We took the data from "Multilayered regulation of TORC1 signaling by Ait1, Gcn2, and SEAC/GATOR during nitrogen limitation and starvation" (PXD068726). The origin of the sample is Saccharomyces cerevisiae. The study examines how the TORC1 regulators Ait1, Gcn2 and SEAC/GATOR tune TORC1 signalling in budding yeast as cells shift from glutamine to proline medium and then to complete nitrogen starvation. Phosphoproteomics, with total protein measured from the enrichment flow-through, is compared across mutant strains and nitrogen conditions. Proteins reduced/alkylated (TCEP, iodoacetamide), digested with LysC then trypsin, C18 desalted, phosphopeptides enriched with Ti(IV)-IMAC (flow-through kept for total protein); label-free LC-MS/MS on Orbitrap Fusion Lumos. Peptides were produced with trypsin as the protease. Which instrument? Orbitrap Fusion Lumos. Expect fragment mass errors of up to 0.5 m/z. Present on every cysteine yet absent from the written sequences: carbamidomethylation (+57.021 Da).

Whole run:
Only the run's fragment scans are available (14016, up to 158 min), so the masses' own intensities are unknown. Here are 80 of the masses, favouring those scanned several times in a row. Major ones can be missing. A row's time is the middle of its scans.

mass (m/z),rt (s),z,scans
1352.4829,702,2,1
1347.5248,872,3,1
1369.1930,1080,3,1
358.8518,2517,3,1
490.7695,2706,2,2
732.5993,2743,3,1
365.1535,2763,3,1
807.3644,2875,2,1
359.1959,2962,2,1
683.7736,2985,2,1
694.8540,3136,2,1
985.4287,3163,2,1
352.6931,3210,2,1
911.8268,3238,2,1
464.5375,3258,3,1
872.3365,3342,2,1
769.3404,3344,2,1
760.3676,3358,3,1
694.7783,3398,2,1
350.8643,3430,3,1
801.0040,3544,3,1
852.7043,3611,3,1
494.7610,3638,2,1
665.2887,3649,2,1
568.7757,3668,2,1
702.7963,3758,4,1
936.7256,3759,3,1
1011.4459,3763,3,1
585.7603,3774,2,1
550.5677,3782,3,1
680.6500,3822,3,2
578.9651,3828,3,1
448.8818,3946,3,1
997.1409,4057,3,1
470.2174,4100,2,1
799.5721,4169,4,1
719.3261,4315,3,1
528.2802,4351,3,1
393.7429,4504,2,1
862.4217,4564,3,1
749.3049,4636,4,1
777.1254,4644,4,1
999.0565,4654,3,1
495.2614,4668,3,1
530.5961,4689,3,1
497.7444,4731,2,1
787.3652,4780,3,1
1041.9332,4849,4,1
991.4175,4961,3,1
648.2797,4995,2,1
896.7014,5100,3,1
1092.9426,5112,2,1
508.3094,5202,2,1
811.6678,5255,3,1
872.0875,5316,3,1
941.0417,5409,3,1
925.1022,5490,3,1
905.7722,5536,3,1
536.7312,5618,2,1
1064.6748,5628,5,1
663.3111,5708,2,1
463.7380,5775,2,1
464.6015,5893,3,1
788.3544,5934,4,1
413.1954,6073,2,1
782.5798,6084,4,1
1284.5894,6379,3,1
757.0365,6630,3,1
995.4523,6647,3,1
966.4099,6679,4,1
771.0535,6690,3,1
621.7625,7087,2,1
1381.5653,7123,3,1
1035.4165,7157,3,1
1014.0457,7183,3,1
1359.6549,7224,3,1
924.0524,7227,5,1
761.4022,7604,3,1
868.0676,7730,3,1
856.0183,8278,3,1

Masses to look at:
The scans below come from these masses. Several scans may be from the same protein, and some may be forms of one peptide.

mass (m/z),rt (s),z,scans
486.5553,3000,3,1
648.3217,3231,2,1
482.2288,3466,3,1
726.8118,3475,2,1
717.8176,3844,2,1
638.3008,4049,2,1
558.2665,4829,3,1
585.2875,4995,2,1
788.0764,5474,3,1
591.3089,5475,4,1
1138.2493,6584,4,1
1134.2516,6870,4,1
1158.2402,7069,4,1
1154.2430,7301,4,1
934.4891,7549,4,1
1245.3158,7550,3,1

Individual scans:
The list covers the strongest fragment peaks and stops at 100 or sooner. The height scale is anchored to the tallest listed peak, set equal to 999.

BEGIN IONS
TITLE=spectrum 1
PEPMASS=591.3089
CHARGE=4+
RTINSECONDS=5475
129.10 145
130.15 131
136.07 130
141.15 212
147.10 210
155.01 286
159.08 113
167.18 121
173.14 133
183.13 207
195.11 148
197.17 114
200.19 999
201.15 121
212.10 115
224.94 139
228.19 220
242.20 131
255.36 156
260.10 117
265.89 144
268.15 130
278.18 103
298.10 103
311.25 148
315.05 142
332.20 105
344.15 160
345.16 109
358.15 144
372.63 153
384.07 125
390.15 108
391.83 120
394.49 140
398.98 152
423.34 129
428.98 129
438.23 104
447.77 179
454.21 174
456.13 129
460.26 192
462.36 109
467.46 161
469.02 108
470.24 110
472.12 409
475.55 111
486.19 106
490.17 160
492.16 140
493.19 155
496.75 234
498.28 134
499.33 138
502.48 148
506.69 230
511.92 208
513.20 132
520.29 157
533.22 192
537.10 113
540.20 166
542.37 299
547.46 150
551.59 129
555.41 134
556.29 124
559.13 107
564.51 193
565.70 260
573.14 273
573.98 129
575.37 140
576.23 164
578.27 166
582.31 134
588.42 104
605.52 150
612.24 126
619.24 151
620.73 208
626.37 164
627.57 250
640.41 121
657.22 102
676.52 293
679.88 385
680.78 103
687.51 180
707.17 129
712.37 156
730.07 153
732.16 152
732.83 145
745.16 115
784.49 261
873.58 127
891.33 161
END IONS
Annotation: y1 +K = 147.10 | y2 +I = 260.10 | y4 +SL = 460.26 | y6 +NI = 687.51 | y7 +P = 784.49 | b2 +NI = 228.19 | b3 +S = 315.05 | b14++ = 732.83 | y20-H3PO4+++ = 679.88 | a2 = 200.19
Plausible peptides:
1. NISGISHSAPHS(+79.97)PVNPNISLIK (more likely than not)
2. NISGISHS(+79.97)APHSPVNPNISLIK (less likely)
3. NISGIS(+79.97)HSAPHSPVNPNISLIK (less likely)
Same sequence; the site is what is uncertain.

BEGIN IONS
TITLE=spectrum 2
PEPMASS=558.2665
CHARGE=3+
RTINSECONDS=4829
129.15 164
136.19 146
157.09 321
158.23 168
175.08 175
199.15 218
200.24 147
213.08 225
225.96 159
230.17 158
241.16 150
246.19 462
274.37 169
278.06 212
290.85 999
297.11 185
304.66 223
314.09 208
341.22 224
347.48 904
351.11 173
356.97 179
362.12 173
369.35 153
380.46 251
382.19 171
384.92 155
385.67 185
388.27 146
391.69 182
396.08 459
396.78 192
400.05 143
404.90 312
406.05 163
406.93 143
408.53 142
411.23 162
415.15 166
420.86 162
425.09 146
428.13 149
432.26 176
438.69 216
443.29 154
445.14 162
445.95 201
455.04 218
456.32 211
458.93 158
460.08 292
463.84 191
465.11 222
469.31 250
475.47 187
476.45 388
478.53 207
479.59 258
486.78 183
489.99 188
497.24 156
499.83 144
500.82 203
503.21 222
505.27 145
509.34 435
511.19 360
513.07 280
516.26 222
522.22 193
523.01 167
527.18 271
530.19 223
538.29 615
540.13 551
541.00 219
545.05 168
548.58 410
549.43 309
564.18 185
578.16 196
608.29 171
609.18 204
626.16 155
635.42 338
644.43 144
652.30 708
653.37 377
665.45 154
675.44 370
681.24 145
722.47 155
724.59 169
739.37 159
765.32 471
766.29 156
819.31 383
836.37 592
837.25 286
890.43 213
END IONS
Annotation: y1 +R = 175.08 | y2 +A = 246.19 | y4 +YE = 538.29 | y5 +N = 652.30 | y6 +L = 765.32 | y7 +A = 836.37 | y8++ +I = 475.47 | b4 = 460.08 | b9++ = 511.19 | y1-H2O = 157.09 | b5-H2O = 609.18 | b6-H3PO4 = 626.16 | b12-H3PO4++ = 665.45 | Imm-Y = 136.19 | y5 iso1 = 653.37 | y6 iso1 = 766.29
Plausible peptides:
1. ESSRS(+79.97)PIALNYEAR (about even)
2. ES(+79.97)SRSPIALNYEAR (less likely)
3. ESS(+79.97)RSPIALNYEAR (less likely)
Same sequence; the site is what is uncertain.

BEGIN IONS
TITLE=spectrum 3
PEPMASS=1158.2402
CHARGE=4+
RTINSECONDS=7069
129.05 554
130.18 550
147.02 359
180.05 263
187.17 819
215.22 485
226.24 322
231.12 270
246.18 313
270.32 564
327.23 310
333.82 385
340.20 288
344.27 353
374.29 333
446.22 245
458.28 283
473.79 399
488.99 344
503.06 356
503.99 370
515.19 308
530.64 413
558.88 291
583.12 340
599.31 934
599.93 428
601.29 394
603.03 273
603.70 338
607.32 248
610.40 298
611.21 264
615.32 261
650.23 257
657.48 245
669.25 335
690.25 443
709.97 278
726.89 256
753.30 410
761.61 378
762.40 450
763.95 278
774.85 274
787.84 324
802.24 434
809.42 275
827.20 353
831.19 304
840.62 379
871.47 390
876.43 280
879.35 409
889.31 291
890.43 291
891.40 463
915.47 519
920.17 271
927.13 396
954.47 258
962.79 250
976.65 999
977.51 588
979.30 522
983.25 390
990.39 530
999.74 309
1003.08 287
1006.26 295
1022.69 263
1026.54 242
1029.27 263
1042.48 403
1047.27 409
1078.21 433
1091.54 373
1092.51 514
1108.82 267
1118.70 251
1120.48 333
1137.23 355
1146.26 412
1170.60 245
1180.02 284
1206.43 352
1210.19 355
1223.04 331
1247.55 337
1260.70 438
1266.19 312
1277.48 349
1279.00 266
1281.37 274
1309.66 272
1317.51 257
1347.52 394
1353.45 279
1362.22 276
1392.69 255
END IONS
Annotation: y1 +K = 147.02 | y3 +NL = 374.29 | y4 +E = 503.06 | y5 +F = 650.23 | y7 +TQ = 879.35 | y8 +P = 976.65 | y9 +D = 1091.54 | y10 +D = 1206.43 | y11 +A = 1277.48 | y12 +D = 1392.69 | y22++ = 1247.55 | b4 = 515.19 | b28+++ = 1118.70 | b9-H3PO4 = 1029.27 | a3 = 340.20 | y8 iso1 = 977.51
Plausible peptides:
1. S(+79.97)SIM(+15.99)TS(+79.97)NDDFKPTYEDEESRSLSSQNIDADDPTQFENLK (less likely)
2. SS(+79.97)IM(+15.99)TS(+79.97)NDDFKPTYEDEESRSLSSQNIDADDPTQFENLK (less likely)
3. SS(+79.97)IM(+15.99)TSNDDFKPTYEDEESRSLSS(+79.97)QNIDADDPTQFENLK (less likely)
4. S(+79.97)SIM(+15.99)TSNDDFKPTYEDEESRSLSS(+79.97)QNIDADDPTQFENLK (less likely)
Same sequence; the site is what is uncertain.

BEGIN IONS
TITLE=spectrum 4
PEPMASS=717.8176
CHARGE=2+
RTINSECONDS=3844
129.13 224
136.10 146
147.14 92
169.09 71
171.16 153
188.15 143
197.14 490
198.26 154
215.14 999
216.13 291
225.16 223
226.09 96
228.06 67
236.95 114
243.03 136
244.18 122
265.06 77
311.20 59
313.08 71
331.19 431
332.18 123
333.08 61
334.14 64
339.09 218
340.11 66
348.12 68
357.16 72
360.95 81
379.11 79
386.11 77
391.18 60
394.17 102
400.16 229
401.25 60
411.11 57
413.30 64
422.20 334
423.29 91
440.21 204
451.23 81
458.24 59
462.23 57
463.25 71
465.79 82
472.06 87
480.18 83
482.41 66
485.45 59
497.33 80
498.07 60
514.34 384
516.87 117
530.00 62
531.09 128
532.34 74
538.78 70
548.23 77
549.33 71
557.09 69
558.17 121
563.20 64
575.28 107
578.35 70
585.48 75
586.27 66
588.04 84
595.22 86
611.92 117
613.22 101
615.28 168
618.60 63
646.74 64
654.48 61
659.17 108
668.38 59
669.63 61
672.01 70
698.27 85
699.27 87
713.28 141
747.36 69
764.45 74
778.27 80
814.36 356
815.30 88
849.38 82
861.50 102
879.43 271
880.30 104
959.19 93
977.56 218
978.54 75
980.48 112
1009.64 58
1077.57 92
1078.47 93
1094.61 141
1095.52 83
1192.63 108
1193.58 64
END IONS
Annotation: y1 +K = 147.14 | y3 +PS = 331.19 | y4 +S(+79.97) = 498.07 | y6 +TN = 713.28 | y7 +T = 814.36 | y9 +TY = 1078.47 | y10 +N = 1192.63 | b2 +EI = 243.03 | b3 +N = 357.16 | b4 +T = 458.24 | y1-H2O = 129.13 | y4-H3PO4 = 400.16 | y5-H3PO4 = 514.34 | y5-NH3 = 595.22 | y6-H3PO4 = 615.28 | y8-H3PO4 = 879.43 | y9-H3PO4 = 980.48 | b2-H2O = 225.16 | b3-H2O = 339.09 | b4-H2O = 440.21 | a2 = 215.14 | y4-H2O or y8-H2O++ = 480.18 | Imm-Y = 136.10 | y4-H3PO4 iso1 = 401.25 | y7 iso1 = 815.30 | y8-H3PO4 iso1 = 880.30 | y10 iso1 = 1193.58
Plausible peptides:
1. EINTYTTNS(+79.97)PSK (highly likely)
2. EINTYTTNSPS(+79.97)K (less likely)
Same sequence; the site is what is uncertain.

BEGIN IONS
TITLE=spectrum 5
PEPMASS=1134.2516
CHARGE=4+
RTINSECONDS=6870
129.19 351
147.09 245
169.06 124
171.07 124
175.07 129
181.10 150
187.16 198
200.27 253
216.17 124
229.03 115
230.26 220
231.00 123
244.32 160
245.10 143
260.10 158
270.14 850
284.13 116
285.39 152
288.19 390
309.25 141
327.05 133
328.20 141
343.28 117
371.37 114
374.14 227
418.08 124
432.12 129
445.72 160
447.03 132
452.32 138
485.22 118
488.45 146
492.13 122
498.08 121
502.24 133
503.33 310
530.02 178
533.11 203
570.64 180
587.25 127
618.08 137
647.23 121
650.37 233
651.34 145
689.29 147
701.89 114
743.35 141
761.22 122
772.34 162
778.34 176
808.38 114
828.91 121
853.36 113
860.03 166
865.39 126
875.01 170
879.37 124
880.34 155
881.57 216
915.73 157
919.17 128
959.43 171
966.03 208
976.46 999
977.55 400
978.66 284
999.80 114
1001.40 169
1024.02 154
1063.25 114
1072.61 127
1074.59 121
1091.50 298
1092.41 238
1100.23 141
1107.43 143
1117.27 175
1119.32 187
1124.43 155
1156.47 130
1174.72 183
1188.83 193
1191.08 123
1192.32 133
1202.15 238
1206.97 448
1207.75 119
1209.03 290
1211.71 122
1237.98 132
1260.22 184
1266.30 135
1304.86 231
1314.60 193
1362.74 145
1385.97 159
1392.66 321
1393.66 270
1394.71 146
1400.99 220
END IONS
Annotation: y1 +K = 147.09 | y3 +NL = 374.14 | y4 +E = 503.33 | y5 +F = 650.37 | y6 +Q = 778.34 | y7 +T = 879.37 | y8 +P = 976.46 | y9 +D = 1091.50 | y12 +DAD = 1392.66 | b2 +SS = 175.07 | b3 +I = 288.19 | b20++ = 1206.97 | y1-H2O = 129.19 | b3-H2O = 270.14 | b5-H2O = 502.24 | y2 or a3 = 260.10 | y8 iso1 = 977.55 | y9 iso1 = 1092.41 | y12 iso1 = 1393.66
Plausible peptides:
1. SSIMTS(+79.97)NDDFKPTYEDEESRSLSSQNIDADDPTQFENLK (less likely)
2. SSIMTSNDDFKPTYEDEESRSLS(+79.97)SQNIDADDPTQFENLK (less likely)
3. SSIMTSNDDFKPTYEDEESRSLSS(+79.97)QNIDADDPTQFENLK (less likely)
4. SSIMTSNDDFKPTYEDEES(+79.97)RSLSSQNIDADDPTQFENLK (less likely)
Same sequence; the site is what is uncertain.

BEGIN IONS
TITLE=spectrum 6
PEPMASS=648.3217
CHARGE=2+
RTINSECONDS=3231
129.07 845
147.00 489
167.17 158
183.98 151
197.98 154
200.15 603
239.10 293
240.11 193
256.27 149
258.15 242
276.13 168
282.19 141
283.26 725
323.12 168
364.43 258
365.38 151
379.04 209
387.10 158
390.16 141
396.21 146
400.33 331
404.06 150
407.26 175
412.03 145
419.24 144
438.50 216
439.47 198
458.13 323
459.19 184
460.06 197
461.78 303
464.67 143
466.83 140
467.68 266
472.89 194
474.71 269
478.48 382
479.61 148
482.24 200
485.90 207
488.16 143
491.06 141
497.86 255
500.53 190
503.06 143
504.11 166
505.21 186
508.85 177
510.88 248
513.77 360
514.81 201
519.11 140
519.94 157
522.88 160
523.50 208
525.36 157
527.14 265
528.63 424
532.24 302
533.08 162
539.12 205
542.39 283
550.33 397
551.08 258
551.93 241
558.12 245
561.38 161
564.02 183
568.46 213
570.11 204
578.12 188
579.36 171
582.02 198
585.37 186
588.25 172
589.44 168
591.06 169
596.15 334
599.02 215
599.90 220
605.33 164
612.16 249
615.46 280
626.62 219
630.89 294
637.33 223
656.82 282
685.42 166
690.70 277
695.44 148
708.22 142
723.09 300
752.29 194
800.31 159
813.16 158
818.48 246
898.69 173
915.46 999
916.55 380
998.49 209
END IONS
Annotation: y1 +K = 147.00 | y2 +E = 276.13 | y3 +Q = 404.06 | y5 +LA = 588.25 | y7 +TE = 818.48 | y8 +P = 915.46 | b2 +KA = 200.15 | b6 = 708.22 | y1-H2O = 129.07 | y9-H3PO4 = 998.49 | b3-H3PO4 = 283.26 | b9-H3PO4++ = 461.78 | y8++ or y4-NH3 = 458.13 | y8 iso1 = 916.55
Plausible peptides:
1. KAT(+79.97)PTELAQEK (almost certain)

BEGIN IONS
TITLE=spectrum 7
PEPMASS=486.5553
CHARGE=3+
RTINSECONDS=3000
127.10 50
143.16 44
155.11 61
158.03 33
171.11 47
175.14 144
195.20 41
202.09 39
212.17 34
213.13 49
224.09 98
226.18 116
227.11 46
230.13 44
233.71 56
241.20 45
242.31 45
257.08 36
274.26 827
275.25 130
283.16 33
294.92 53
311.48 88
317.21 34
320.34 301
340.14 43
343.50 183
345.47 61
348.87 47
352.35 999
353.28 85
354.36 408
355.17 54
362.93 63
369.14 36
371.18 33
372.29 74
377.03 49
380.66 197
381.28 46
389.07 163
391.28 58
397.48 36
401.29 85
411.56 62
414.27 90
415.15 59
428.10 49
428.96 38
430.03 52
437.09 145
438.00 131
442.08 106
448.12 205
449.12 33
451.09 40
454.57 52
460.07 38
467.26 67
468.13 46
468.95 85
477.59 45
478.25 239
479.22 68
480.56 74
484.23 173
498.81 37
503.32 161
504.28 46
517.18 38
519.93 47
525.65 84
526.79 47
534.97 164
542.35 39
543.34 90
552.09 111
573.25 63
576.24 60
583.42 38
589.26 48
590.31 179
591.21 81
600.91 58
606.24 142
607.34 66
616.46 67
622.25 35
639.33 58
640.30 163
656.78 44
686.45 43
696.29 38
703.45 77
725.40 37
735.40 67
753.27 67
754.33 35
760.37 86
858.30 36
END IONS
Annotation: y1 +R = 175.14 | y2 +V = 274.26 | y4 +ND = 503.32 | y5 +S = 590.31 | y6 +L = 703.45 | y6++ = 352.35 | b8++ = 478.25 | y10-H3PO4++ = 552.09 | b4-NH3 = 484.23 | a2 = 230.13 | a3 = 317.21 | y4 iso1 = 504.28 | y5 iso1 = 591.21
Plausible peptides:
1. QESRSS(+79.97)LSNDVR (about even)
2. QESRS(+79.97)SLSNDVR (less likely)
3. QES(+79.97)RSSLSNDVR (less likely)
Same sequence; the site is what is uncertain.

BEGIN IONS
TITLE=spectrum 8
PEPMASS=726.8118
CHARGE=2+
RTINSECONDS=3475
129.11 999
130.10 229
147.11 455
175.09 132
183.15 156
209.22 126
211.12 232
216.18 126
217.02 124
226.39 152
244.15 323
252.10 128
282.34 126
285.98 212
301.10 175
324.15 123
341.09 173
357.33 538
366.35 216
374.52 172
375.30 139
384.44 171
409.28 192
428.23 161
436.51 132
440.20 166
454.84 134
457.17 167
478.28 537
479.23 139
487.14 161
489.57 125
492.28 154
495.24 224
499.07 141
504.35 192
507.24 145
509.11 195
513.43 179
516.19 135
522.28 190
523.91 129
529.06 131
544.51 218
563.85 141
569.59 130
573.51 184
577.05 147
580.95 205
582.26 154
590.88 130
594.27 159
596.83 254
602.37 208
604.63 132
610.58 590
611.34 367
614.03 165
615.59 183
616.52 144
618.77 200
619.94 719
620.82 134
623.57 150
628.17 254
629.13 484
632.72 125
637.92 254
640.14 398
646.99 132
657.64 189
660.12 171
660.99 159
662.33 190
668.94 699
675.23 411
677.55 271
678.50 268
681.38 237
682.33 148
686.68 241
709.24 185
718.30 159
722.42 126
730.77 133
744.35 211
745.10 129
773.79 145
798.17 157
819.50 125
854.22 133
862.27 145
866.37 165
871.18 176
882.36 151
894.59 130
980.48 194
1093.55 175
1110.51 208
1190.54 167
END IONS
Annotation: y1 +K = 147.11 | y3 +PI = 357.33 | y5 +SS(+79.97) = 611.34 | b2 +KD = 244.15 | b3 +G = 301.10 | b7 = 675.23 | y1-H2O = 129.11 | y4-NH3 = 507.24 | y5-NH3 = 594.27 | y8-H3PO4 = 866.37 | b8-H3PO4 = 744.35 | a2 = 216.18
Plausible peptides:
1. KDGTSSVS(+79.97)SS(+79.97)PIK (about even)
2. KDGTSSVSS(+79.97)S(+79.97)PIK (less likely)
3. KDGTSSVS(+79.97)S(+79.97)SPIK (less likely)
Same sequence; the site is what is uncertain.

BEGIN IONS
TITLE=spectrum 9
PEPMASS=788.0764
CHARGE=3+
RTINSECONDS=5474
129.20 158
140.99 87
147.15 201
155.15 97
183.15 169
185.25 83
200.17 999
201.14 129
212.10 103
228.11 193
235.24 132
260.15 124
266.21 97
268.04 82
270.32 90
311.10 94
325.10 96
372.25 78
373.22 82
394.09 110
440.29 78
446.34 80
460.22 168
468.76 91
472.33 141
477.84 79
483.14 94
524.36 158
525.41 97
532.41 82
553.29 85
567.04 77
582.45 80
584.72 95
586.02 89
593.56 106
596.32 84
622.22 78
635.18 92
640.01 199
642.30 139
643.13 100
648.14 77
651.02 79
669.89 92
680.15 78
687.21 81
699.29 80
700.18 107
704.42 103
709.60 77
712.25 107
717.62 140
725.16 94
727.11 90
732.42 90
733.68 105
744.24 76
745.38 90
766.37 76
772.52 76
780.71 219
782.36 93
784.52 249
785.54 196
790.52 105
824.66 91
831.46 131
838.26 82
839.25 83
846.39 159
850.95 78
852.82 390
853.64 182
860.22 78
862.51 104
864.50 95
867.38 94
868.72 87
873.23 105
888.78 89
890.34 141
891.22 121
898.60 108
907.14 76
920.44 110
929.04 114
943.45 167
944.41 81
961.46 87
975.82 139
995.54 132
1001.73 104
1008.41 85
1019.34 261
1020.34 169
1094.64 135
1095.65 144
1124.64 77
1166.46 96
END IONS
Annotation: y1 +K = 147.15 | y2 +I = 260.15 | y3 +L = 373.22 | y4 +S = 460.22 | y7 +PNI = 784.52 | y8 +N = 898.60 | y10 +PV = 1094.64 | y21++ = 1124.64 | b2 +NI = 228.11 | b4 +SG = 372.25 | b9 = 867.38 | b19++ = 995.54 | y11-H3PO4++ = 582.45 | y11-H2O++ = 622.22 | y12-H3PO4++ = 651.02 | y13-H3PO4++ = 699.29 | b17-H3PO4++ = 846.39 | a2 = 200.17 | precursor-H2O+++ = 782.36
Plausible peptides:
1. NISGISHSAPHS(+79.97)PVNPNISLIK (almost certain)

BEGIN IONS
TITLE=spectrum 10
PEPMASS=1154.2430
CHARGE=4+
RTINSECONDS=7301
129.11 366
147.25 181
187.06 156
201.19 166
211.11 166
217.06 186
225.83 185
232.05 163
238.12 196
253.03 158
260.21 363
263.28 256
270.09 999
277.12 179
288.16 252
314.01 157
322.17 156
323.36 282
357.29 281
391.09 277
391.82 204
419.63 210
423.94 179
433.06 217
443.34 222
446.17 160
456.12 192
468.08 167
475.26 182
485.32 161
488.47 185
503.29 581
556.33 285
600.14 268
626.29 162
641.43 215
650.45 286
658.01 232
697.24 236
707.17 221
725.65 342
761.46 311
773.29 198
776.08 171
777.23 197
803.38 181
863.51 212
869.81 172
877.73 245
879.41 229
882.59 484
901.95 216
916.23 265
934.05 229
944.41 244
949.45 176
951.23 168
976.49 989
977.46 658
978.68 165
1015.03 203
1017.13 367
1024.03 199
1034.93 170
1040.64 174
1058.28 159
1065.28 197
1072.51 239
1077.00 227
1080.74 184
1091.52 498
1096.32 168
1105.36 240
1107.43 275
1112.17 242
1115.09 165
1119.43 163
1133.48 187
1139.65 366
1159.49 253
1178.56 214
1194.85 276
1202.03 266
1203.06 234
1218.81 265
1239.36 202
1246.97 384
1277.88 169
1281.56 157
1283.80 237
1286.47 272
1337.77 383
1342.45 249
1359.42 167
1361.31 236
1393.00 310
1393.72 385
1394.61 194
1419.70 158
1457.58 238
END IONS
Annotation: none made
Plausible peptides: unassigned

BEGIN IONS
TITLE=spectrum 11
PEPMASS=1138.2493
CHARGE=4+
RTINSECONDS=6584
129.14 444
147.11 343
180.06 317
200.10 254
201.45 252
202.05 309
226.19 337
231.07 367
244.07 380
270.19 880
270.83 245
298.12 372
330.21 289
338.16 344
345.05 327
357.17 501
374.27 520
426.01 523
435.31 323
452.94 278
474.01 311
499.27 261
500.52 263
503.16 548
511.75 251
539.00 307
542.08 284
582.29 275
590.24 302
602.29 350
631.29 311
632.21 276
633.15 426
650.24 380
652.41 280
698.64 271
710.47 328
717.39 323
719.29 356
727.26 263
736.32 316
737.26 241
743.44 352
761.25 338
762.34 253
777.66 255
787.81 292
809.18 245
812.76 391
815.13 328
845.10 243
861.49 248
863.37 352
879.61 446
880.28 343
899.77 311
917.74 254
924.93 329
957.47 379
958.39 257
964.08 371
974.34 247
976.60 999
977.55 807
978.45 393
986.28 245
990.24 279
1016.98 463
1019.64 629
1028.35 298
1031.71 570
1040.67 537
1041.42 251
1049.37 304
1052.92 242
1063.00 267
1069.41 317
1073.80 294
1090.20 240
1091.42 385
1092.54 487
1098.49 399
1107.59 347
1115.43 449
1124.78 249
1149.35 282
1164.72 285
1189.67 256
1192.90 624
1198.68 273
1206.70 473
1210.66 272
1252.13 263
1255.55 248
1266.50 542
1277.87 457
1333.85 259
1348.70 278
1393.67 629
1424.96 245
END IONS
Annotation: y3 +NLK = 374.27 | y4 +E = 503.16 | y5 +F = 650.24 | y7 +TQ = 879.61 | y8 +P = 976.60 | y9 +D = 1091.42 | y10 +D = 1206.70 | y11 +A = 1277.87 | b4 = 435.31 | y1-H2O = 129.14 | y7-H2O = 861.49 | y1 or a2 = 147.11
Plausible peptides:
1. SSIM(+15.99)TSNDDFKPTYEDEES(+79.97)RSLSSQNIDADDPTQFENLK (less likely)
2. SSIM(+15.99)TSNDDFKPTYEDEESRS(+79.97)LSSQNIDADDPTQFENLK (less likely)
3. SSIM(+15.99)TSNDDFKPTYEDEESRSLS(+79.97)SQNIDADDPTQFENLK (less likely)
4. SSIM(+15.99)TS(+79.97)NDDFKPTYEDEESRSLSSQNIDADDPTQFENLK (less likely)
Same sequence; the site is what is uncertain.

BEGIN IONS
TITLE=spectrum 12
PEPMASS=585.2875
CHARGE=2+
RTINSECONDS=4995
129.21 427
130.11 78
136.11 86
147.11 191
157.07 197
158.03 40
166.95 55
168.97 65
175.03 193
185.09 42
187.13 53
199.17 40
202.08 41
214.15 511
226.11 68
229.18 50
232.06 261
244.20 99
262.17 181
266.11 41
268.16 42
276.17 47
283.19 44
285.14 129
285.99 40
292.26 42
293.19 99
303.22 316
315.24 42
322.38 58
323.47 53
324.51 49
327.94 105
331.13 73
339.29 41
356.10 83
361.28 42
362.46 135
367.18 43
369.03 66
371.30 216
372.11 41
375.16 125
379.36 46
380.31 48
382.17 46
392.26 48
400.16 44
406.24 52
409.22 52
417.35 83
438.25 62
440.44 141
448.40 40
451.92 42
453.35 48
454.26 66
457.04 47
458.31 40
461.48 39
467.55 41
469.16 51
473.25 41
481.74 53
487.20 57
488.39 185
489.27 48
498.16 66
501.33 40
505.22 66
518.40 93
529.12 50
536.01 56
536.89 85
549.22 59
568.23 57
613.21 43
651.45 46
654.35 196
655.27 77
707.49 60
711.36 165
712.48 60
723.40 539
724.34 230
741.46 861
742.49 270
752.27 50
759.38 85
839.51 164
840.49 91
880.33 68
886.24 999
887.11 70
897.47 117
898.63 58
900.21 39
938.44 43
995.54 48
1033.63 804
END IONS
Annotation: y2 +SR = 262.17 | y3 +L = 375.16 | y4 +L = 488.39 | y5++ +P = 293.19 | y6 +S(+79.97) = 752.27 | y7 +S = 839.51 | y8 +V = 938.44 | b3 +SSG = 232.06 | b4 +V = 331.13 | y6-H3PO4 = 654.35 | y6-H3PO4++ = 327.94 | y7-H3PO4 = 741.46 | y7-H3PO4++ = 371.30 | b3-H2O = 214.15 | b5-H2O = 400.16 | b6-H3PO4 = 487.20 | a2 = 147.11 | a4 = 303.22 | b2-H2O or y1-H2O = 157.07 | b2 or y1 = 175.03 | b10-H3PO4 or y9-H3PO4 = 897.47 | y4 iso1 = 489.27 | y6-H3PO4 iso1 = 655.27 | y7-H3PO4 iso1 = 742.49
Plausible peptides:
1. SSGVSS(+79.97)PLLSR (almost certain)

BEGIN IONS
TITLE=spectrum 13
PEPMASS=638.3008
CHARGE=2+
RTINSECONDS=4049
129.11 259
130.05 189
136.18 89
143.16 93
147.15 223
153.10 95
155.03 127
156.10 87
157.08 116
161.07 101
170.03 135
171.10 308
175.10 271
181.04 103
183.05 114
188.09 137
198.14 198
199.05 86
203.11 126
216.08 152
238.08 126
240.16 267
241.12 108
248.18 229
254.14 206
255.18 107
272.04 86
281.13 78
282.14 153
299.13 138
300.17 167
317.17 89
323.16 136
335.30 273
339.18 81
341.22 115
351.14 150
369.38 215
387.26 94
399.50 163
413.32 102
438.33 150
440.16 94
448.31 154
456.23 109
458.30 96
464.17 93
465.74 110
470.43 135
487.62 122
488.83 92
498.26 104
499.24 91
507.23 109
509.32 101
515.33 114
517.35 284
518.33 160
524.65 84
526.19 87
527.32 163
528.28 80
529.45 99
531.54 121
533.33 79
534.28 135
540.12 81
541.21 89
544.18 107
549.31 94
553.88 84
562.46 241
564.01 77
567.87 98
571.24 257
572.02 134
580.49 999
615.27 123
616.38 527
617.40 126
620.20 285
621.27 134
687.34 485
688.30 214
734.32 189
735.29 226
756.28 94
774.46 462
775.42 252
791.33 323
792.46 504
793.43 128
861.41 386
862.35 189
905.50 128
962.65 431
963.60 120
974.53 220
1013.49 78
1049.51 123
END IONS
Annotation: y1 +K = 147.15 | y2 +T = 248.18 | y3 +S = 335.30 | y4 +L = 448.31 | y5 +S(+79.97) = 615.27 | b2 +QS = 216.08 | b3 +T = 317.17 | y5-H3PO4 = 517.35 | y6-H3PO4 = 616.38 | y7-H3PO4 = 687.34 | y8-H3PO4 = 774.46 | y9-H3PO4 = 861.41 | y10-H3PO4 = 962.65 | y11-H3PO4 = 1049.51 | b2-H2O = 198.14 | b3-H2O = 299.13 | b3-NH3 = 300.17 | b4-NH3 = 387.26 | a2 = 188.09 | y6-H3PO4 iso1 = 617.40 | y7-H3PO4 iso1 = 688.30 | y8-H3PO4 iso1 = 775.42 | y9-H3PO4 iso1 = 862.35 | y10-H3PO4 iso1 = 963.60
Plausible peptides:
1. QSTSSAVS(+79.97)LSTK (highly likely)

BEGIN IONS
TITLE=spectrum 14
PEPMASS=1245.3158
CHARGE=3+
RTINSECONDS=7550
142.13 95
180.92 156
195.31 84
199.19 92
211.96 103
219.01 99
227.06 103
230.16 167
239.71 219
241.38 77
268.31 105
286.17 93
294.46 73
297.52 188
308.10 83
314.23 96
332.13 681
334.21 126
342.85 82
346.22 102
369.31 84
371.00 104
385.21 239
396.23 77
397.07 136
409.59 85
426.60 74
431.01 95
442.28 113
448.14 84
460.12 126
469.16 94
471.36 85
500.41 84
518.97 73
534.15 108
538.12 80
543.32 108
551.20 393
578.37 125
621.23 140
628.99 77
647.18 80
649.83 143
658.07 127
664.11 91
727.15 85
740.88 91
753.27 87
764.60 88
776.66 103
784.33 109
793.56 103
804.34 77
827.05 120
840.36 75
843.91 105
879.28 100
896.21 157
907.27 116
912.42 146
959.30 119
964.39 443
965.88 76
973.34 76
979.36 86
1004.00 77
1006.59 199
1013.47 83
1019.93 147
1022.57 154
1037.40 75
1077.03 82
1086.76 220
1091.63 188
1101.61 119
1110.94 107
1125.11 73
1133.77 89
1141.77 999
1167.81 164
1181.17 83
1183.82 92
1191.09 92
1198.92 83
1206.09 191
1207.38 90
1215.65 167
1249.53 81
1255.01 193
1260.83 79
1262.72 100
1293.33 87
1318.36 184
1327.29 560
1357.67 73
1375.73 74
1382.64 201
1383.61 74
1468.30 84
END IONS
Annotation: y3 +PLR = 385.21 | y11 = 1260.83 | y12 +P = 1357.67 | y17++ = 964.39 | y18++ +P = 1013.47 | y20++ +QE = 1141.77 | y22++ +EP = 1255.01 | b2 +M(+15.99)A = 219.01 | b3 +L = 332.13 | b4 +Q = 460.12 | y4-H2O = 534.15 | y5-H3PO4 = 551.20 | y22-H3PO4+++ = 804.34 | b3-H2O = 314.23 | b4-H2O = 442.28 | b5-H2O = 543.32 | b8-NH3 = 840.36
Plausible peptides:
1. M(+15.99)ALQTQPAQLQEPQEPLSTLRPVSNPTIPS(+79.97)PLR (highly likely)

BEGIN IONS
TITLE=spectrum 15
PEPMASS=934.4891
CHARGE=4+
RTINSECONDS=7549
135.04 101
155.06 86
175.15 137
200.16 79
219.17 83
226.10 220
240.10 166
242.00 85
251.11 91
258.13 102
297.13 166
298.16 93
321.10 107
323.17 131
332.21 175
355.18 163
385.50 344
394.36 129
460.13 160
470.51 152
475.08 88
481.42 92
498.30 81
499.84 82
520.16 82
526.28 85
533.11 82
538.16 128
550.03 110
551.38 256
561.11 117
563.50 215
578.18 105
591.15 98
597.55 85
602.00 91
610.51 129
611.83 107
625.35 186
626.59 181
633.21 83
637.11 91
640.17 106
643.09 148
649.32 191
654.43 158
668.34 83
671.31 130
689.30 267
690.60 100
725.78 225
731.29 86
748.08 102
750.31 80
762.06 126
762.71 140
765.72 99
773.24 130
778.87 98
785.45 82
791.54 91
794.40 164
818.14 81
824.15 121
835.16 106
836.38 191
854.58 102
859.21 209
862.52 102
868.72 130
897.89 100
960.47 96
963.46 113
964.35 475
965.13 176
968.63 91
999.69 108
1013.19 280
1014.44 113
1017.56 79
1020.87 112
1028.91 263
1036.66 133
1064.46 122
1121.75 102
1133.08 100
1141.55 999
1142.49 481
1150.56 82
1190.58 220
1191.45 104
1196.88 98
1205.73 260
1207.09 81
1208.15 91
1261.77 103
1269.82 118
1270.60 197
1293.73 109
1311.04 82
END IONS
Compared with scan 14, the neutral mass is about 1.00 Da heavier. The peaks in common include that scan's b2, b3, b4 and y3.
Annotation: y1 +R = 175.15 | y3 +PL = 385.50 | y5 +PS(+79.97) = 649.32 | y11 = 1261.77 | y21++ = 1190.58 | b2 +M(+15.99)A = 219.17 | b3 +L = 332.21 | b4 +Q = 460.13 | b6 +TQ = 689.30 | y5-H3PO4 = 551.38 | y8-H3PO4 = 862.52 | b6-H2O = 671.31
Plausible peptides:
1. M(+15.99)ALQTQPAQLQEPQEPLSTLRPVSN(+0.98)PTIPS(+79.97)PLR (more likely than not)
2. M(+15.99)ALQTQPAQLQEPQEPLSTLRPVSNPTIPS(+79.97)PLR as its M+1 isotope (less likely)
A deamidated peptide is hard to tell from a heavier isotope of the unmodified one.

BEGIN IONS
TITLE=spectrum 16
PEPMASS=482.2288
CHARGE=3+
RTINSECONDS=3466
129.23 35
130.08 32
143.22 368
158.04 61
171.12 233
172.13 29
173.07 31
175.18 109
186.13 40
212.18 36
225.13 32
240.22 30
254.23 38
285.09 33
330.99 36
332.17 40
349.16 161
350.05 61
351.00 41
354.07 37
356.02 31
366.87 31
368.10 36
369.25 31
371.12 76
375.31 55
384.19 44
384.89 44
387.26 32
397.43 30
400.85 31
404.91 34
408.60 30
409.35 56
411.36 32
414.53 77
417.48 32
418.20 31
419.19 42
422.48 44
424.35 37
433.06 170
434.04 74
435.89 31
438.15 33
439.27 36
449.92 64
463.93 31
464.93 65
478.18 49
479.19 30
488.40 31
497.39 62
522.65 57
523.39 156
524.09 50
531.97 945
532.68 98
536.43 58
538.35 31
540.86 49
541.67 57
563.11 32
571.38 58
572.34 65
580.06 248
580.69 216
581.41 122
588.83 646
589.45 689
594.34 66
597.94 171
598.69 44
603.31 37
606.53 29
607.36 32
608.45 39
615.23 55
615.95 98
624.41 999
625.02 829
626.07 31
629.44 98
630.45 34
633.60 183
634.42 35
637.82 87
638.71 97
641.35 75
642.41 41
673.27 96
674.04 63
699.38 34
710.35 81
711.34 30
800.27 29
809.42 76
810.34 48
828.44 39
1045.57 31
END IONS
Annotation: y1 +R = 175.18 | y3 +SS = 349.16 | y4 +E = 478.18 | y5 +Y = 641.35 | y8++ +RVS(+79.97) = 532.68 | y9++ +P = 580.69 | y10++ +N = 637.82 | y11++ +A = 673.27 | b2 +VA = 171.12 | b5 +NPR = 538.35 | y6-H3PO4 = 710.35 | y7-H3PO4 = 809.42 | y8-H2O++ = 523.39 | y10-H3PO4++ = 588.83 | y11-H3PO4++ = 624.41 | a2 = 143.22 | y5 iso1 = 642.41 | y6-H3PO4 iso1 = 711.34 | y7-H3PO4 iso1 = 810.34
Plausible peptides:
1. VANPRVS(+79.97)YESSR (almost certain)

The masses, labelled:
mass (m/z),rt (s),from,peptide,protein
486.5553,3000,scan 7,QESRSS(+79.97)LSNDVR (site uncertain),SEC7
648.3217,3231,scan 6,KAT(+79.97)PTELAQEK,SEC7
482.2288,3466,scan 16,VANPRVS(+79.97)YESSR,SEC7
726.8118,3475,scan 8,KDGTSSVS(+79.97)SS(+79.97)PIK (site uncertain),SWI5
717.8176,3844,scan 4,EINTYTTNS(+79.97)PSK (site uncertain),SWI5
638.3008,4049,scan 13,QSTSSAVS(+79.97)LSTK,SEC7
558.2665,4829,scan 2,ESSRS(+79.97)PIALNYEAR (site uncertain),RPH1
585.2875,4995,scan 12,SSGVSS(+79.97)PLLSR,RPH1
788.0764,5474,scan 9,NISGISHSAPHS(+79.97)PVNPNISLIK,RPH1
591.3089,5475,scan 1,NISGISHSAPHS(+79.97)PVNPNISLIK (site uncertain),RPH1
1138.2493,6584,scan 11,SSIM(+15.99)TSNDDFKPTYEDEES(+79.97)RSLSSQNIDADDPTQFENLK (only a guess),"SEC7, if the peptide is right"
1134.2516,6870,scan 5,SSIMTS(+79.97)NDDFKPTYEDEESRSLSSQNIDADDPTQFENLK (only a guess),"SEC7, if the peptide is right"
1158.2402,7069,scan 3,S(+79.97)SIM(+15.99)TS(+79.97)NDDFKPTYEDEESRSLSSQNIDADDPTQFENLK (only a guess),"SEC7, if the peptide is right"
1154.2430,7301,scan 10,unknown,-
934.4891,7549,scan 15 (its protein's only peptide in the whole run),M(+15.99)ALQTQPAQLQEPQEPLSTLRPVSN(+0.98)PTIPS(+79.97)PLR (uncertain),LDO16 (or a close relative) (rests on one peptide)
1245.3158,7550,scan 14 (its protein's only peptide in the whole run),M(+15.99)ALQTQPAQLQEPQEPLSTLRPVSNPTIPS(+79.97)PLR,LDO16 (or a close relative) (rests on one peptide)

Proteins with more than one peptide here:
- Scans 1, 2, 9 and 12: 3 peptides of DNA damage-responsive transcriptional repressor RPH1 (RPH1, P39956). These scans cover residues 425-435, 550-571 and 586-599 of its 796 residues.
- Scans 4 and 8: 2 peptides of Transcriptional factor SWI5 (SWI5, P08153). These scans cover residues 514-525 and 655-667 of its 709 residues.
- Scans 6, 7, 13 and 16: 4 peptides of ADP-ribosylation factor guanine nucleotide-exchange factor SEC7 (SEC7, P11075). These scans cover residues 430-441, 775-786, 1214-1225 and 1238-1248 of its 2009 residues. Scans 3, 5 and 11 may belong here too.